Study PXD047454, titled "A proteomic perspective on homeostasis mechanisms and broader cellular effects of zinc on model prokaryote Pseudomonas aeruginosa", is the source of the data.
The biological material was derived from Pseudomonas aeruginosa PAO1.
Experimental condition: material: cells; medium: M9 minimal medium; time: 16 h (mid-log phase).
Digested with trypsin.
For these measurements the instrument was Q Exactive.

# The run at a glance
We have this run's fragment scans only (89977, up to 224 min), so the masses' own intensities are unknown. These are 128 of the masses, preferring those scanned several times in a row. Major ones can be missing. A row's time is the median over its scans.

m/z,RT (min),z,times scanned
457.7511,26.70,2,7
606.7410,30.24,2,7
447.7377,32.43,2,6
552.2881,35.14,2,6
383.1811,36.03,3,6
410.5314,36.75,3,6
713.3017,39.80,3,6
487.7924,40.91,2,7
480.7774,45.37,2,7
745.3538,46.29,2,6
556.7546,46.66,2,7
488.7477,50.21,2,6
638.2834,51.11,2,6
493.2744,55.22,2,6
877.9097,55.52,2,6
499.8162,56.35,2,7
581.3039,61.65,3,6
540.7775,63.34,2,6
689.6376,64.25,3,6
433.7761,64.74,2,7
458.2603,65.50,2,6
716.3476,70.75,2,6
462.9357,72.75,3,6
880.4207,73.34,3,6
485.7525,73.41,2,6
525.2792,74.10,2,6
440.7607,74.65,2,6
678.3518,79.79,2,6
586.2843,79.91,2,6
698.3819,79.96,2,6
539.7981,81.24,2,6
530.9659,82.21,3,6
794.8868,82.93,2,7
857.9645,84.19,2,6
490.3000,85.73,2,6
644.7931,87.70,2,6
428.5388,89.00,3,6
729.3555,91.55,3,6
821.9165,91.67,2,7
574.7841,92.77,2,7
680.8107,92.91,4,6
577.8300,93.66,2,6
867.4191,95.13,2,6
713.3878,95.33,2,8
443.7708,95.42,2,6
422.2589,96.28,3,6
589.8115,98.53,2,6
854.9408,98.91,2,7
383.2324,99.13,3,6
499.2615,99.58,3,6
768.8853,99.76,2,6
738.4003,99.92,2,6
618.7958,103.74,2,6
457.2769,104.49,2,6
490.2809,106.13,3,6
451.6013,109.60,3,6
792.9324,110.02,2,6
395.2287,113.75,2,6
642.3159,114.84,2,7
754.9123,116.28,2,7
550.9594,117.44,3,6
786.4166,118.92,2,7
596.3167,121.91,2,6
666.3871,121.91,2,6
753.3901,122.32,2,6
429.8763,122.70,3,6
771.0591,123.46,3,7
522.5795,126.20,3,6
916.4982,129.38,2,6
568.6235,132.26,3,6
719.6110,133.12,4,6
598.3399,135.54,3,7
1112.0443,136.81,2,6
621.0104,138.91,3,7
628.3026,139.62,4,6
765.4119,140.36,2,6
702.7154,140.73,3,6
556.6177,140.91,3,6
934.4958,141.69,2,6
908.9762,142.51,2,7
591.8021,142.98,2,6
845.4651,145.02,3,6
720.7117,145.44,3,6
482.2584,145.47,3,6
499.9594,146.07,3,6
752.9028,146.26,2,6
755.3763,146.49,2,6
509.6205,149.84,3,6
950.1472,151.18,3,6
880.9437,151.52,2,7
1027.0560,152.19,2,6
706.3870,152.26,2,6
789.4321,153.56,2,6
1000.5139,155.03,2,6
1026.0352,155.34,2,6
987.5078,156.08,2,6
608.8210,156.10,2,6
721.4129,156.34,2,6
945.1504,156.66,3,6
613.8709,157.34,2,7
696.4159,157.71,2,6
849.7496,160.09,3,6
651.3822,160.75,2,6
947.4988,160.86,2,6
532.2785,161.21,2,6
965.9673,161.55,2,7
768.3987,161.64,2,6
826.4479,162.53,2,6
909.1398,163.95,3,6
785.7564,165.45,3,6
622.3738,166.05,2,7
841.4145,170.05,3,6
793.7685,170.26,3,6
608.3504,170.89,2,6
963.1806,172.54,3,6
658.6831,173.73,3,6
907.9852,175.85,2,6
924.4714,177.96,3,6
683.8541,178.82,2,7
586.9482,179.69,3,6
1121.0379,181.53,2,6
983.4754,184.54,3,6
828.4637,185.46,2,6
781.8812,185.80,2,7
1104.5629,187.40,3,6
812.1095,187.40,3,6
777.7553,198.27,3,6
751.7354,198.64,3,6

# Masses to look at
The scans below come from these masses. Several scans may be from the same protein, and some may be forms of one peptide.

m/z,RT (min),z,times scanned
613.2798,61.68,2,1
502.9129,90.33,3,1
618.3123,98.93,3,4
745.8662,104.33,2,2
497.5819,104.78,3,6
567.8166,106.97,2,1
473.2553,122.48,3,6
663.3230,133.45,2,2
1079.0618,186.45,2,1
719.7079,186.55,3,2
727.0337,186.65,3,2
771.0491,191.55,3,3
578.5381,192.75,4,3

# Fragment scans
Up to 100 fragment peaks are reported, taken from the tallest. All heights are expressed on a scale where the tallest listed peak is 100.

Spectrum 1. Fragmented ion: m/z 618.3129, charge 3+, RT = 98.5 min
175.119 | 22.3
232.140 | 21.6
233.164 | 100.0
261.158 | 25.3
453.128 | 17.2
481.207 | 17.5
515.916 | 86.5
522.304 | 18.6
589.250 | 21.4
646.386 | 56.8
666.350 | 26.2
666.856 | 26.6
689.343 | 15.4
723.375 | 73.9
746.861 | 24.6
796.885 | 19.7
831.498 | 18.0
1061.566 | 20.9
Fragment annotation: 175.12 is y1 +R, 232.14 is y2 +G, 646.39 is y6, 831.50 is y8 +GK, 1061.57 is y10 +DD, 666.35 is y13++ +GNV, 796.89 is y15++ +TC(cam), 261.16 is b2 +FL, 233.16 is a2, 666.86 is y13++ iso1
Candidate peptides:
  FLTC(cam)GNVDDGKSTLIGR - fairly confident

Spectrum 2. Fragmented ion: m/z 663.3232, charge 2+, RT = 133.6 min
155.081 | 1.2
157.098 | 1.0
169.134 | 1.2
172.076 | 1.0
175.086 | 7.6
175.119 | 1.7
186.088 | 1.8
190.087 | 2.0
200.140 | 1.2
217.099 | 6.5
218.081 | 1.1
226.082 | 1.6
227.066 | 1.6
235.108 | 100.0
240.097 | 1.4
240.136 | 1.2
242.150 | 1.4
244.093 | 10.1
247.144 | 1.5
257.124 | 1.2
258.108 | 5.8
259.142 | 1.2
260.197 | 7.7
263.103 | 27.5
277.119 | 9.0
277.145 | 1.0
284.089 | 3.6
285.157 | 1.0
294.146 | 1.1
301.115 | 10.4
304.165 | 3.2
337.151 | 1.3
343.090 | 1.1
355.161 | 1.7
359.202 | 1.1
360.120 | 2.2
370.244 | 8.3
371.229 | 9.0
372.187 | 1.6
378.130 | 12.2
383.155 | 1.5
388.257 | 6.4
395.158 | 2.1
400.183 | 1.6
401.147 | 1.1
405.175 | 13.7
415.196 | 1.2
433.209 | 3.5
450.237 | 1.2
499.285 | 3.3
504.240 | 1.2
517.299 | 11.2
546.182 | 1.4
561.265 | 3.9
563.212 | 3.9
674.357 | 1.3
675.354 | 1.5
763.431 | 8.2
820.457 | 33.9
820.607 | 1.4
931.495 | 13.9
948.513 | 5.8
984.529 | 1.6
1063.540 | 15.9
Fragment annotation: 260.20 is y2 +IK, 388.26 is y3 +Q, 517.30 is y4 +E, 763.43 is y6 +VF, 820.46 is y7 +G, 948.51 is y8 +Q, 1063.54 is y9 +D, 263.10 is b2 +DF, 378.13 is b3 +D, 563.21 is b5 +QG, 370.24 is y3-H2O, 371.23 is y3-NH3, 499.29 is y4-H2O, 931.50 is y8-NH3, 360.12 is b3-H2O, 546.18 is b5-NH3, 235.11 is a2, 157.10 is internal-GV, 186.09 is internal-QG, 240.10 is internal-EQ-H2O, 242.15 is internal-QI, 244.09 is internal-DQ, 247.14 is internal-VF, 258.11 is internal-EQ, 277.12 is internal-FE, 285.16 is internal-QGV, 301.12 is internal-DQG, 304.17 is internal-GVF, 400.18 is internal-DQGV, 405.18 is internal-FEQ, 433.21 is internal-GVFE
Candidate peptides:
  DFDQGVFEQIK - confident

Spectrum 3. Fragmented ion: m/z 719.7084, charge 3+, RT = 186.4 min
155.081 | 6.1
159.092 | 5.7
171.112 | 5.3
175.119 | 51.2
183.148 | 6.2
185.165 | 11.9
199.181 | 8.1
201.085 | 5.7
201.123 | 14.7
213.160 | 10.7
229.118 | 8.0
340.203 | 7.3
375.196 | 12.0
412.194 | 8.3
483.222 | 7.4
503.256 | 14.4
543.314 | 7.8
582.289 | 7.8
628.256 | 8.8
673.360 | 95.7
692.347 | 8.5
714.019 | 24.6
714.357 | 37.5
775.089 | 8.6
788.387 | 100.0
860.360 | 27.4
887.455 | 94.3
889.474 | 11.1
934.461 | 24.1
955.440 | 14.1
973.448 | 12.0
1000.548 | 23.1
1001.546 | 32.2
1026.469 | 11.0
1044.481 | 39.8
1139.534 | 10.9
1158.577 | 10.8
Fragment annotation: 175.12 is y1 +R, 375.20 is y3 +AE, 503.26 is y4 +Q, 673.36 is y6 +GL, 788.39 is y7 +D, 887.46 is y8 +V, 1000.55 is y9 +L, 860.36 is b9, 973.45 is b10 +L, 1044.48 is b11 +A, 628.26 is b7-H2O, 955.44 is b10-H2O, 1026.47 is b11-H2O, 171.11 is internal-GL, 185.17 is internal-LV-CO, 201.09 is internal-AE, 201.12 is internal-DL-CO, 213.16 is internal-LV, 229.12 is internal-DL
Candidate peptides:
  VGTTGDDVDLALLVDGLQAER - confident

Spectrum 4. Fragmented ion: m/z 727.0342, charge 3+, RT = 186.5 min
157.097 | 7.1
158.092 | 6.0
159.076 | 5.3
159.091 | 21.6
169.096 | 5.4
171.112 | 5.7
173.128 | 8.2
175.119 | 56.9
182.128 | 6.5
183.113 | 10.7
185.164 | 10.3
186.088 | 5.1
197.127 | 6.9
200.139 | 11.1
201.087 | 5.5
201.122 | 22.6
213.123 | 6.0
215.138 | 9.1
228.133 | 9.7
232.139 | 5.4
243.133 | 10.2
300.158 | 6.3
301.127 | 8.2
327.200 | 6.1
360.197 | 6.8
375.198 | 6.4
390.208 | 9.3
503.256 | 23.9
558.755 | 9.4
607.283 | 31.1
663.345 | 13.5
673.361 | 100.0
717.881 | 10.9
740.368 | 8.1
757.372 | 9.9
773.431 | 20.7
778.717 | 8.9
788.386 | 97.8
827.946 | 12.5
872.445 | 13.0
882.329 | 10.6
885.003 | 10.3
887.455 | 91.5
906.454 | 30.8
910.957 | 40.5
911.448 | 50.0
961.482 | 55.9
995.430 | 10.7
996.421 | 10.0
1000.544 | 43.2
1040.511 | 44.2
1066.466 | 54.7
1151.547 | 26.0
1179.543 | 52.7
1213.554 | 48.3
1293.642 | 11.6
Compared with scan 3, the neutral mass is about 21.98 Da heavier. The peaks in common include that scan's y1, y3, y4, y6, y7, y8 and y9. Moved by the same mass: scan 3's b10 to 995.43, b11 to 1066.47.
Fragment annotation: 175.12 is y1 +R, 375.20 is y3 +AE, 503.26 is y4 +Q, 673.36 is y6 +GL, 788.39 is y7 +D, 887.46 is y8 +V, 1000.54 is y9 +L, 717.88 is y13++, 910.96 is y17++, 961.48 is y18++ +T, 1040.51 is y20++ +GT, 157.10 is b2 +VG, 995.43 is b10, 1066.47 is b11 +A, 1179.54 is b12 +L, 158.09 is y1-NH3, 300.16 is y5-NH3++, 1151.55 is a12, 159.08 is internal-GT, 171.11 is internal-GL, 201.09 is internal-AE
Candidate peptides:
  VGTTGDDVDLALLVDGLQAER with a sodium ion in place of a proton (+21.982 Da) (unlocalised) - fairly confident

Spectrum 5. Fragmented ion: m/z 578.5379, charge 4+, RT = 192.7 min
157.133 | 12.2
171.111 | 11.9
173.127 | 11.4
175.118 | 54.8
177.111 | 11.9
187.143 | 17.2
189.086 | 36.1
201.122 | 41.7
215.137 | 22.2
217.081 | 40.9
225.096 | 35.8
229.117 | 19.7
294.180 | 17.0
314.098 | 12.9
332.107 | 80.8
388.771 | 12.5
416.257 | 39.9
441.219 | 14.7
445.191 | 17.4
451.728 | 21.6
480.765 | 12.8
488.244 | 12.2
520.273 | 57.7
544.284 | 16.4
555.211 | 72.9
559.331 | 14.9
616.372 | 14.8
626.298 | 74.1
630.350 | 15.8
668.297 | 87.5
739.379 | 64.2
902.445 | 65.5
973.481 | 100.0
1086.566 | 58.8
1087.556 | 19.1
Fragment annotation: 175.12 is y1 +R, 441.22 is y3 +HE, 626.30 is y5 +GQ, 739.38 is y6 +L, 902.45 is y7 +Y, 451.73 is y7++, 973.48 is y8 +A, 1086.57 is y9 +L, 225.10 is b2 +SH, 555.21 is b5 +QSD, 668.30 is b6 +L, 171.11 is internal-LG, 173.13 is internal-IS-CO, 189.09 is internal-SE-CO, 201.12 is internal-IS, 217.08 is internal-SE, 229.12 is internal-DL, 314.10 is internal-SED-H2O, 332.11 is internal-SED, 445.19 is internal-ISED
Candidate peptides:
  SHQSDLISEDILAYLGQHER - confident

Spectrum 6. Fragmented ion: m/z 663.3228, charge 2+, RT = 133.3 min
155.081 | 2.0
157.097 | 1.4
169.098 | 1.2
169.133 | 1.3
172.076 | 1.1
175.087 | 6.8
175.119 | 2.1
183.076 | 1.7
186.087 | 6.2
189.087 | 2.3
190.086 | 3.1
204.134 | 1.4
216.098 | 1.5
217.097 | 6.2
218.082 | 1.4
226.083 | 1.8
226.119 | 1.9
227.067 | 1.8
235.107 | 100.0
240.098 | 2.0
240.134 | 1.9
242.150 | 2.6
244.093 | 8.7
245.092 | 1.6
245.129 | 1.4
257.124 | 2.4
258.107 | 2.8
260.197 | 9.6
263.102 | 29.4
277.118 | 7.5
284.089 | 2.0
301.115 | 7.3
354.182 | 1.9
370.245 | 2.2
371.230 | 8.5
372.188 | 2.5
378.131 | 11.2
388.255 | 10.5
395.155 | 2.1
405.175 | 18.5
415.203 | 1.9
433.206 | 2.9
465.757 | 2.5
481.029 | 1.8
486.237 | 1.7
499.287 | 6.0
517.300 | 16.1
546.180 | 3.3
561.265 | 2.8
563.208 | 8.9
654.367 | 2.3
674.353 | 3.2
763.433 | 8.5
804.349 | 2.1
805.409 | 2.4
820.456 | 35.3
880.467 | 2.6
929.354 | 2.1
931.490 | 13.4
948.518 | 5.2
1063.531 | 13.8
The same precursor as scan 2 and at about the same time. Recurring here: scan 2's b5, y2, y3, y4, y6, y7, y8 and y9.
Fragment annotation: 260.20 is y2 +IK, 388.26 is y3 +Q, 517.30 is y4 +E, 763.43 is y6 +VF, 820.46 is y7 +G, 948.52 is y8 +Q, 1063.53 is y9 +D, 263.10 is b2 +DF, 378.13 is b3 +D, 563.21 is b5 +QG, 370.25 is y3-H2O, 371.23 is y3-NH3, 499.29 is y4-H2O, 931.49 is y8-NH3, 465.76 is y8-H2O++, 245.09 is b2-H2O, 546.18 is b5-NH3, 235.11 is a2, 157.10 is internal-GV, 186.09 is internal-QG, 216.10 is internal-DQ-CO, 240.10 is internal-EQ-H2O, 242.15 is internal-QI, 244.09 is internal-DQ, 258.11 is internal-EQ, 277.12 is internal-FE, 301.12 is internal-DQG, 405.18 is internal-FEQ, 433.21 is internal-GVFE
Candidate peptides:
  DFDQGVFEQIK - confident

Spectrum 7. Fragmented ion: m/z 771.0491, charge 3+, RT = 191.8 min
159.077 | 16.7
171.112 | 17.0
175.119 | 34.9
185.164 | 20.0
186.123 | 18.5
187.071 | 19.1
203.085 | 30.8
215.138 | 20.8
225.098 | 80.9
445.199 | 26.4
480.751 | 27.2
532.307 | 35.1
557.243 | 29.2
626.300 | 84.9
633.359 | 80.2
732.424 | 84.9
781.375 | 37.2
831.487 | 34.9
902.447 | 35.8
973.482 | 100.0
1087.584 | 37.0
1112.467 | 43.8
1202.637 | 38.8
The same neutral mass as scan 5, in a different charge state. The peaks in common include scan 5's b2, y1, y5, y7 and y8.
Fragment annotation: 175.12 is y1 +R, 626.30 is y5, 902.45 is y7 +YL, 973.48 is y8 +A, 225.10 is b2 +SH, 781.38 is b7, 171.11 is internal-LG
Candidate peptides:
  SHQSDLISEDILAYLGQHER - fairly confident

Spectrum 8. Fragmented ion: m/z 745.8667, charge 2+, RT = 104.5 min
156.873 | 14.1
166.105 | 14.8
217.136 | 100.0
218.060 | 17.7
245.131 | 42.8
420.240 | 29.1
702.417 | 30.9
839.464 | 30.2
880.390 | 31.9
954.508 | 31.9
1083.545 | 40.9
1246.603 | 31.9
Fragment annotation: 702.42 is y6, 839.46 is y7 +H, 420.24 is y7++, 954.51 is y8 +D, 1083.55 is y9 +E, 1246.60 is y10 +Y, 245.13 is b2 +MI, 217.14 is a2
Candidate peptides:
  MIYEDHLEAITR - fairly confident

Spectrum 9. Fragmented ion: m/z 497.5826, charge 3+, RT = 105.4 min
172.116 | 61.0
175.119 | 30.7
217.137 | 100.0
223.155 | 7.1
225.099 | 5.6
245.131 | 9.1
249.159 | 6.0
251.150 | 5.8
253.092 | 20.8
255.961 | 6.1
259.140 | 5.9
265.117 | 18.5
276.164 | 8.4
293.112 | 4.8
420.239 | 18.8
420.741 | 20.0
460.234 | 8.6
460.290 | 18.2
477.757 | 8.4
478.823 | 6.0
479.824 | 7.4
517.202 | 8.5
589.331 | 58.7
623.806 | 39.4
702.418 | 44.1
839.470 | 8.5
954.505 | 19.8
The same neutral mass as scan 8, at another charge. Shared peaks include scan 8's b2, y6, y7, y7++ and y8.
Fragment annotation: 175.12 is y1 +R, 276.16 is y2 +T, 460.29 is y4 +AI, 589.33 is y5 +E, 702.42 is y6 +L, 839.47 is y7 +H, 420.24 is y7++, 954.51 is y8 +D, 477.76 is y8++, 623.81 is y10++ +YE, 245.13 is b2 +MI, 259.14 is y2-NH3, 217.14 is a2, 223.16 is internal-HL-CO, 225.10 is internal-DH-CO, 251.15 is internal-HL, 253.09 is internal-DH, 265.12 is internal-YE-CO, 293.11 is internal-YE, 420.74 is y7++ iso1
Candidate peptides:
  MIYEDHLEAITR - confident

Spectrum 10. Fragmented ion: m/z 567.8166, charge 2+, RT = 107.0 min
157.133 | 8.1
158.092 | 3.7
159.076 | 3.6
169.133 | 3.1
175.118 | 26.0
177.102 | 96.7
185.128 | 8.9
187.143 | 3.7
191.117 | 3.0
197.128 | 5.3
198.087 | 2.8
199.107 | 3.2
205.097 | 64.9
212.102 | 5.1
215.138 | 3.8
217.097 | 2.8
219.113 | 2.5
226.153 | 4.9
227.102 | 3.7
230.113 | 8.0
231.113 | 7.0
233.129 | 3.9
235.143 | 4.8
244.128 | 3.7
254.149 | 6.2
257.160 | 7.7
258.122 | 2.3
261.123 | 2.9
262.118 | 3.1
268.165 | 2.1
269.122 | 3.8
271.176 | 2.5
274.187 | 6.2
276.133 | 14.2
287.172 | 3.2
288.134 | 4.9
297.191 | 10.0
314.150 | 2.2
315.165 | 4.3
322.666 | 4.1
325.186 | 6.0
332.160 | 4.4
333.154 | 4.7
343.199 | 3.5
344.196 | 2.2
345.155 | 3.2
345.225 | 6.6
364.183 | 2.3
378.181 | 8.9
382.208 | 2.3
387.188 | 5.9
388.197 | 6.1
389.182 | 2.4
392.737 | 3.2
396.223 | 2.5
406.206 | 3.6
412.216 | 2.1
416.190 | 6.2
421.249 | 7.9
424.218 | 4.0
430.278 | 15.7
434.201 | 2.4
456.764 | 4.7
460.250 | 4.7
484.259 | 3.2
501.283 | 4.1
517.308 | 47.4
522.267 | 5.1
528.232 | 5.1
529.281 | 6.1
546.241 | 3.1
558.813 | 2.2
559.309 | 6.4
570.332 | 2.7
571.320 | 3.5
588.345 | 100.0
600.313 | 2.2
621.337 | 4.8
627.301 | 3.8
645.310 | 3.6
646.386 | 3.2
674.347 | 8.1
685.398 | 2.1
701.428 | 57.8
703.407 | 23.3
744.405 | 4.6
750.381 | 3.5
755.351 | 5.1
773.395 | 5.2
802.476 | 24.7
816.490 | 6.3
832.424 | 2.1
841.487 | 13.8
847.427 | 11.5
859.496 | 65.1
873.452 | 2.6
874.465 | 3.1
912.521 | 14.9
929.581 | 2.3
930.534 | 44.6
Fragment annotation: 175.12 is y1 +R, 274.19 is y2 +V, 430.28 is y4 +GV, 517.31 is y5 +S, 588.35 is y6 +A, 701.43 is y7 +L, 802.48 is y8 +T, 859.50 is y9 +G, 930.53 is y10 +A, 205.10 is b2 +GF, 276.13 is b3 +A, 333.15 is b4 +G, 434.20 is b5 +T, 158.09 is y1-NH3, 257.16 is y2-NH3, 570.33 is y6-H2O, 571.32 is y6-NH3, 392.74 is y8-H2O++, 841.49 is y9-H2O, 421.25 is y9-H2O++, 912.52 is y10-H2O, 456.76 is y10-H2O++, 258.12 is b3-H2O, 416.19 is b5-H2O, 529.28 is b6-H2O, 600.31 is b7-H2O, 177.10 is a2, 406.21 is a5, 558.81 is parent-H2O++, 157.13 is internal-LA-CO, 159.08 is internal-GT, 185.13 is internal-LA, 187.14 is internal-TL-CO, 191.12 is internal-FA-CO, 197.13 is internal-TL-H2O, 212.10 is internal-AGT-H2O, 215.14 is internal-TL, 219.11 is internal-FA, 230.11 is internal-AGT, 244.13 is internal-SGV, 315.17 is internal-ASGV, 343.20 is internal-AGTL
Candidate peptides:
  GFAGTLASGVVR - confident
Probable second peptide in the scan: EAAHHVQLLGSGTILR, charge 3, m/z 567.98; its peaks: 546.24 is b5, 645.31 is b6, 646.39 is y6, 703.41 is y7, 816.49 is y8, 929.58 is y9

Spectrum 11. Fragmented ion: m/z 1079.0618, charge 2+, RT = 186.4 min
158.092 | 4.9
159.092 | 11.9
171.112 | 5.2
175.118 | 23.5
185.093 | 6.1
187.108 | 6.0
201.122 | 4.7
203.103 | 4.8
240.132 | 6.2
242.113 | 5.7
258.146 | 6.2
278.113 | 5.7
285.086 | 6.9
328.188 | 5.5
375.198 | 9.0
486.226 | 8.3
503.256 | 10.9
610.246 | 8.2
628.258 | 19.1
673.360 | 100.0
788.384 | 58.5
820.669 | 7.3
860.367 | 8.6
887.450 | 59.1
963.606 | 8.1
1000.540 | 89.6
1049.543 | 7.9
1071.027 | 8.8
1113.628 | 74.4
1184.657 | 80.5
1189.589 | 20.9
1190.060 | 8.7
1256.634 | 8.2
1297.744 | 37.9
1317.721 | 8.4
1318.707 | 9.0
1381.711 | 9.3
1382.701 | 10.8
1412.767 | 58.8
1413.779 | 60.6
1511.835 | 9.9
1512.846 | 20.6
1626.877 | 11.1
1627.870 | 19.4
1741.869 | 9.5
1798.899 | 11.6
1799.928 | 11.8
The same neutral mass as scan 3, at another charge and at about the same time. The peaks in common include that scan's b9, y1, y3, y4, y6, y7, y8 and y9.
Fragment annotation: 175.12 is y1 +R, 375.20 is y3 +AE, 503.26 is y4 +Q, 673.36 is y6 +GL, 788.38 is y7 +D, 887.45 is y8 +V, 1000.54 is y9 +L, 1113.63 is y10 +L, 1184.66 is y11 +A, 1297.74 is y12 +L, 1412.77 is y13 +D, 1511.84 is y14 +V, 1626.88 is y15 +D, 1741.87 is y16 +D, 1798.90 is y17 +G, 258.15 is b3 +VGT, 860.37 is b9, 158.09 is y1-NH3, 486.23 is y4-NH3, 240.13 is b3-H2O, 628.26 is b7-H2O, 171.11 is internal-GL, 185.09 is internal-TT-H2O, 203.10 is internal-TT, 328.19 is internal-VDL, 1413.78 is y13 iso1, 1627.87 is y15 iso1
Candidate peptides:
  VGTTGDDVDLALLVDGLQAER - fairly confident

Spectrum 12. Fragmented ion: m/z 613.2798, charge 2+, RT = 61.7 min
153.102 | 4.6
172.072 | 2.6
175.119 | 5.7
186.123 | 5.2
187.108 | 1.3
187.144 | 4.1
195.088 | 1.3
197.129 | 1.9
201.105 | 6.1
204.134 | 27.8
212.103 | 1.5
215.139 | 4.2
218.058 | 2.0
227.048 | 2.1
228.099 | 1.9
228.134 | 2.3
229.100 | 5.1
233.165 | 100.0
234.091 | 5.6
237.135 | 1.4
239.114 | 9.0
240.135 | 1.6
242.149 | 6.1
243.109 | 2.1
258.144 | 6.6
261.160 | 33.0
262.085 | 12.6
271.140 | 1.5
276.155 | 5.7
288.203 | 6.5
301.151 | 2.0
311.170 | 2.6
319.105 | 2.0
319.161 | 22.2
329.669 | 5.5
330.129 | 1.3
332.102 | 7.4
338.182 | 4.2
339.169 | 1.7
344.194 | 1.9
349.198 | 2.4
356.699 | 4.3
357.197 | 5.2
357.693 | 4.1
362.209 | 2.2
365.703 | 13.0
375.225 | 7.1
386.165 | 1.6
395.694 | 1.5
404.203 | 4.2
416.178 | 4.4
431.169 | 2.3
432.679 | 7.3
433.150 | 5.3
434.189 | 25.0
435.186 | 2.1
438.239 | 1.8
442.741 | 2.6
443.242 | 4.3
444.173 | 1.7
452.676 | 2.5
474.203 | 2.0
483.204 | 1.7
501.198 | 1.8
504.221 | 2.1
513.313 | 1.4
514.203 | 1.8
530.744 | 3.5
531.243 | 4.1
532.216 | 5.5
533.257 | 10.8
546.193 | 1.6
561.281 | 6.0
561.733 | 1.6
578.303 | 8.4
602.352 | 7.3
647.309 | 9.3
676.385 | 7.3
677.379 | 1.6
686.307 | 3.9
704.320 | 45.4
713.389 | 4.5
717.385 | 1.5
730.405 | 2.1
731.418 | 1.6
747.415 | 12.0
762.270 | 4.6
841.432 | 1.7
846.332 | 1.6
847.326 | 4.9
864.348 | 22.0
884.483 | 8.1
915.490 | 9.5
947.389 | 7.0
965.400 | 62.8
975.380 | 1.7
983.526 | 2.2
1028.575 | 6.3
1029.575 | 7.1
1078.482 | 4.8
Relative to scan 1, the neutral mass is about 627.37 Da lighter. The peaks in common include scan 1's b2. Moved by the same mass, divided by the ion's charge: scan 1's y10 to 434.19 (y4 here), y15++ to 483.20 (y9++ here).
Fragment annotation: 204.13 is y2 +GK, 319.16 is y3 +D, 434.19 is y4 +D, 533.26 is y5 +V, 704.32 is y7 +GN, 864.35 is y8 +C(cam), 432.68 is y8++, 965.40 is y9 +T, 483.20 is y9++, 1078.48 is y10 +L, 261.16 is b2 +FL, 362.21 is b3 +T, 186.12 is y2-H2O, 187.11 is y2-NH3, 301.15 is y3-H2O, 416.18 is y4-H2O, 686.31 is y7-H2O, 847.33 is y8-NH3, 947.39 is y9-H2O, 474.20 is y9-H2O++, 530.74 is y10-H2O++, 344.19 is b3-H2O, 233.17 is a2, 172.07 is internal-GN, 187.14 is internal-LT-CO, 197.13 is internal-LT-H2O, 215.14 is internal-LT, 218.06 is internal-C(cam)G, 234.09 is internal-TC(cam)-CO, 262.09 is internal-TC(cam), 271.14 is internal-GNV, 319.11 is internal-TC(cam)G, 330.13 is internal-VDD, 332.10 is internal-C(cam)GN, 386.17 is internal-GNVD, 431.17 is internal-C(cam)GNV, 433.15 is internal-TC(cam)GN, 444.17 is internal-NVDD, 531.24 is y10-H2O++ iso1
Candidate peptides:
  FLTC(cam)GNVDDGK - confident
Probable second peptide in the scan: HTKPNPMLGQQGGIVEK, charge 3, m/z 611.99; its peaks: 239.11 is b2, 276.16 is y2, 375.23 is y3, 578.30 is b5, 602.35 is y6, 730.41 is y7, 915.49 is y9, 1028.58 is y10

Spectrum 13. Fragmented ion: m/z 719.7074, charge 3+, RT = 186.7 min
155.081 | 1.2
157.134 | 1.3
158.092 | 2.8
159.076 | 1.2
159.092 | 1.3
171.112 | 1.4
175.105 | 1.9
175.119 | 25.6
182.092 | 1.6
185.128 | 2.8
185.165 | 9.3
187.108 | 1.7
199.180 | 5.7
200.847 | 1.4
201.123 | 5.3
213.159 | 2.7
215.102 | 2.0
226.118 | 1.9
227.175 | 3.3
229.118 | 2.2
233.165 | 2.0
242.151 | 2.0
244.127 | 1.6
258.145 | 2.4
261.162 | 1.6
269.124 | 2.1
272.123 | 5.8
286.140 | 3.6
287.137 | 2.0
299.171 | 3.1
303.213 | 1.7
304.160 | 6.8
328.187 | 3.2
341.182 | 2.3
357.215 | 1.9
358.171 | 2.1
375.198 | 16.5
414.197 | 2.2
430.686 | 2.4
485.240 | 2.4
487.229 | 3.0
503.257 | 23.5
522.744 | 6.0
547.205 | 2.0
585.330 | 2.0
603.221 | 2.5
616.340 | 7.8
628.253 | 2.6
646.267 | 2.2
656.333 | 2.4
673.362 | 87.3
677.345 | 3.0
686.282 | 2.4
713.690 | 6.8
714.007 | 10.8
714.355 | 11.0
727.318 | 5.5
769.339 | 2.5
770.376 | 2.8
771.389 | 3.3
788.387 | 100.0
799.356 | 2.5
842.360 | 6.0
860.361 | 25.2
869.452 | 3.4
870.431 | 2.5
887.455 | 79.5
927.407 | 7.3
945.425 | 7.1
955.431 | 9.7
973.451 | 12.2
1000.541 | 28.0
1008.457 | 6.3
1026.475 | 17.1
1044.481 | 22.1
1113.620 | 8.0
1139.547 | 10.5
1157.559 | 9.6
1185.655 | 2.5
The same precursor as scan 3 and at about the same time. The peaks in common include scan 3's b11, y1, y3, y4, y6, y7, y8 and y9.
Fragment annotation: 175.12 is y1 +R, 304.16 is y2 +E, 375.20 is y3 +A, 503.26 is y4 +Q, 616.34 is y5 +L, 673.36 is y6 +G, 788.39 is y7 +D, 887.46 is y8 +V, 1000.54 is y9 +L, 1113.62 is y10 +L, 258.15 is b3 +VGT, 646.27 is b7, 860.36 is b9 +VD, 973.45 is b10 +L, 1044.48 is b11 +A, 1157.56 is b12 +L, 158.09 is y1-NH3, 287.14 is y2-NH3, 358.17 is y3-NH3, 656.33 is y6-NH3, 770.38 is y7-H2O, 869.45 is y8-H2O, 870.43 is y8-NH3, 341.18 is b4-H2O, 628.25 is b7-H2O, 727.32 is b8-H2O, 955.43 is b10-H2O, 1026.48 is b11-H2O, 1139.55 is b12-H2O, 157.13 is internal-LA-CO, 159.08 is internal-GT, 171.11 is internal-GL, 185.13 is internal-LA, 185.17 is internal-LV-CO, 187.11 is internal-DV-CO, 199.18 is internal-LL-CO, 201.12 is internal-DL-CO, 213.16 is internal-LV, 215.10 is internal-DV, 227.18 is internal-LL, 229.12 is internal-DL, 242.15 is internal-LQ, 272.12 is internal-VDG, 286.14 is internal-DGL, 299.17 is internal-GLQ, 328.19 is internal-VDL, 414.20 is internal-DGLQ
Candidate peptides:
  VGTTGDDVDLALLVDGLQAER - confident

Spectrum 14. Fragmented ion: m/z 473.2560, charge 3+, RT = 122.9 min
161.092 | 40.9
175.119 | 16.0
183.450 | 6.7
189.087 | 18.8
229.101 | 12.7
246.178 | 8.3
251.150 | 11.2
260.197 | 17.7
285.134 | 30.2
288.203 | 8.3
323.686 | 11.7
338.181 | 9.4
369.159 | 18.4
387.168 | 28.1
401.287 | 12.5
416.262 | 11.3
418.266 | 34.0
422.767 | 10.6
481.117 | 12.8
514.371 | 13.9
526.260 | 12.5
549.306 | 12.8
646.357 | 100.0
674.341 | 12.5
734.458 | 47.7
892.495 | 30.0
Fragment annotation: 260.20 is y2 +LK, 418.27 is y4 +SA, 549.31 is y5 +M, 646.36 is y6 +P, 323.69 is y6++, 892.50 is y8 +FV, 189.09 is b2 +TS, 526.26 is b5 +SLH, 161.09 is a2, 229.10 is internal-PM, 251.15 is internal-LH, 285.13 is internal-HF, 338.18 is internal-SLH, 387.17 is internal-PMSA
Candidate peptides:
  TSSLHFVPMSALK - confident

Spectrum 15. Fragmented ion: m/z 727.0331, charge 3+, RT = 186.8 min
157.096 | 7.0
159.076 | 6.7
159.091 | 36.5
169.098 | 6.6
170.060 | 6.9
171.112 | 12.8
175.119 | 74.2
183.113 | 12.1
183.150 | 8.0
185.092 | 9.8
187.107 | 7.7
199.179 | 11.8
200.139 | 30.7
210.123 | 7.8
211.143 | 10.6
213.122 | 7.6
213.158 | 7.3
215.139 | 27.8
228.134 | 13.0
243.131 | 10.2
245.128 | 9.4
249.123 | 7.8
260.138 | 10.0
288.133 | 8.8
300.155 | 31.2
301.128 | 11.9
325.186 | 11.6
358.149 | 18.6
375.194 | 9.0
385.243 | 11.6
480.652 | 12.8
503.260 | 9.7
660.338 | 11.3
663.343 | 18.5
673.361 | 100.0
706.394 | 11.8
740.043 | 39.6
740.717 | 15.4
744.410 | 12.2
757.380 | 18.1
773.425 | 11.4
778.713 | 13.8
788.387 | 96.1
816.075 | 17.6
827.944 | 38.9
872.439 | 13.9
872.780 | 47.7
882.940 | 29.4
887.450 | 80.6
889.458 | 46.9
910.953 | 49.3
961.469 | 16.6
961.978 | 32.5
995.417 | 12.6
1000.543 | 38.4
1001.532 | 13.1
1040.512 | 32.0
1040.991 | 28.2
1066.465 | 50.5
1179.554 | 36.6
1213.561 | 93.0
Same precursor as scan 4 and at about the same time. A modification may sit on another residue here, which would move the fragments between the two sites. Shared peaks include scan 4's y4, y6, y7, y8, y9, y17++, y18++ and y20++.
Fragment annotation: 175.12 is y1 +R, 375.19 is y3 +AE, 503.26 is y4 +Q, 673.36 is y6 +GL, 788.39 is y7 +D, 887.45 is y8 +V, 1000.54 is y9 +L, 910.95 is y17++, 961.47 is y18++ +T, 1040.51 is y20++ +GT, 157.10 is b2 +VG, 995.42 is b10, 1066.47 is b11 +A, 1179.55 is b12 +L, 243.13 is y4-H2O++, 159.08 is internal-GT, 171.11 is internal-GL, 213.16 is internal-LV, 300.16 is internal-DLA, 961.98 is y18++ iso1
Candidate peptides:
  VGTTGDDVDLALLVDGLQAER, carrying a sodium ion in place of a proton (+21.982 Da) at an undetermined site - fairly confident

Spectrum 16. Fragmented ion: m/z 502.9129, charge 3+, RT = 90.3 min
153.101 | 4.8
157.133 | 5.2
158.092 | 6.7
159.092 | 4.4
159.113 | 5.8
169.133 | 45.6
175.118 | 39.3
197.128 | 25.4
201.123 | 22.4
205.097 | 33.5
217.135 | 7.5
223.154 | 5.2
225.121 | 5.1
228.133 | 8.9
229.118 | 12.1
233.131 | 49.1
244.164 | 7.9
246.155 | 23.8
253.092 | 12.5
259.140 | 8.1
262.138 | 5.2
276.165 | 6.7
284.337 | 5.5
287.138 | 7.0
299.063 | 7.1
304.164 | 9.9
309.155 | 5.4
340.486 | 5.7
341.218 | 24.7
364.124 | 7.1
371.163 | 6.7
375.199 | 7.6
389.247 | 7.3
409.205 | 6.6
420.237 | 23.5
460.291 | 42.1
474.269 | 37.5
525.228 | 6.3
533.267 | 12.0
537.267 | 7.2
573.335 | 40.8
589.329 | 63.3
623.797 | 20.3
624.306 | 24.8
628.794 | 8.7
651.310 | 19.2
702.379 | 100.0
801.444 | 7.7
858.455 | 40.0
Relative to scan 9, this peptide measures about 15.99 Da heavier. Recurring here: that scan's y1, y2, y4, y5, y7++ and y10++.
Fragment annotation: 175.12 is y1 +R, 276.17 is y2 +T, 389.25 is y3 +I, 460.29 is y4 +A, 589.33 is y5 +E, 420.24 is y7++ +HL, 623.80 is y10++ +YED, 158.09 is y1-NH3, 259.14 is y2-NH3, 533.27 is y9-H2O++, 197.13 is b2-CH4SO, 233.13 is a2
Candidate peptides:
  M(ox)IYEDHLEAITR - confident

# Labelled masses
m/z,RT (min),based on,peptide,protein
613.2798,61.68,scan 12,FLTC(cam)GNVDDGK,cysNC
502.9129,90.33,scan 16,M(ox)IYEDHLEAITR,cysNC
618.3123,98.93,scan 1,FLTC(cam)GNVDDGKSTLIGR,cysNC
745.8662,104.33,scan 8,MIYEDHLEAITR,cysNC
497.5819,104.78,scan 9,MIYEDHLEAITR,cysNC
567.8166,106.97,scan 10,GFAGTLASGVVR,cysNC
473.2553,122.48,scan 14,TSSLHFVPMSALK,cysNC
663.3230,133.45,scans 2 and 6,DFDQGVFEQIK,cysNC
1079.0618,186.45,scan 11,VGTTGDDVDLALLVDGLQAER,cysNC
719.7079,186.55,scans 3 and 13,VGTTGDDVDLALLVDGLQAER,cysNC
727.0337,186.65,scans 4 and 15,"VGTTGDDVDLALLVDGLQAER, carrying a sodium ion in place of a proton (+21.982 Da) at an undetermined site",cysNC
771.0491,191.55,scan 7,SHQSDLISEDILAYLGQHER,cysNC
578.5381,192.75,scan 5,SHQSDLISEDILAYLGQHER,cysNC

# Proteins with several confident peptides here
- Scans 1, 2, 3, 4, 5, 6, 7, 8, 9, 10, 11, 12, 13, 14, 15 and 16: 8 peptides of Bifunctional enzyme CysN/CysC (cysNC, O50274). These scans cover residues 2-21, 27-43, 50-61, 66-86, 171-181, 195-207 and 260-271 of its 633 residues.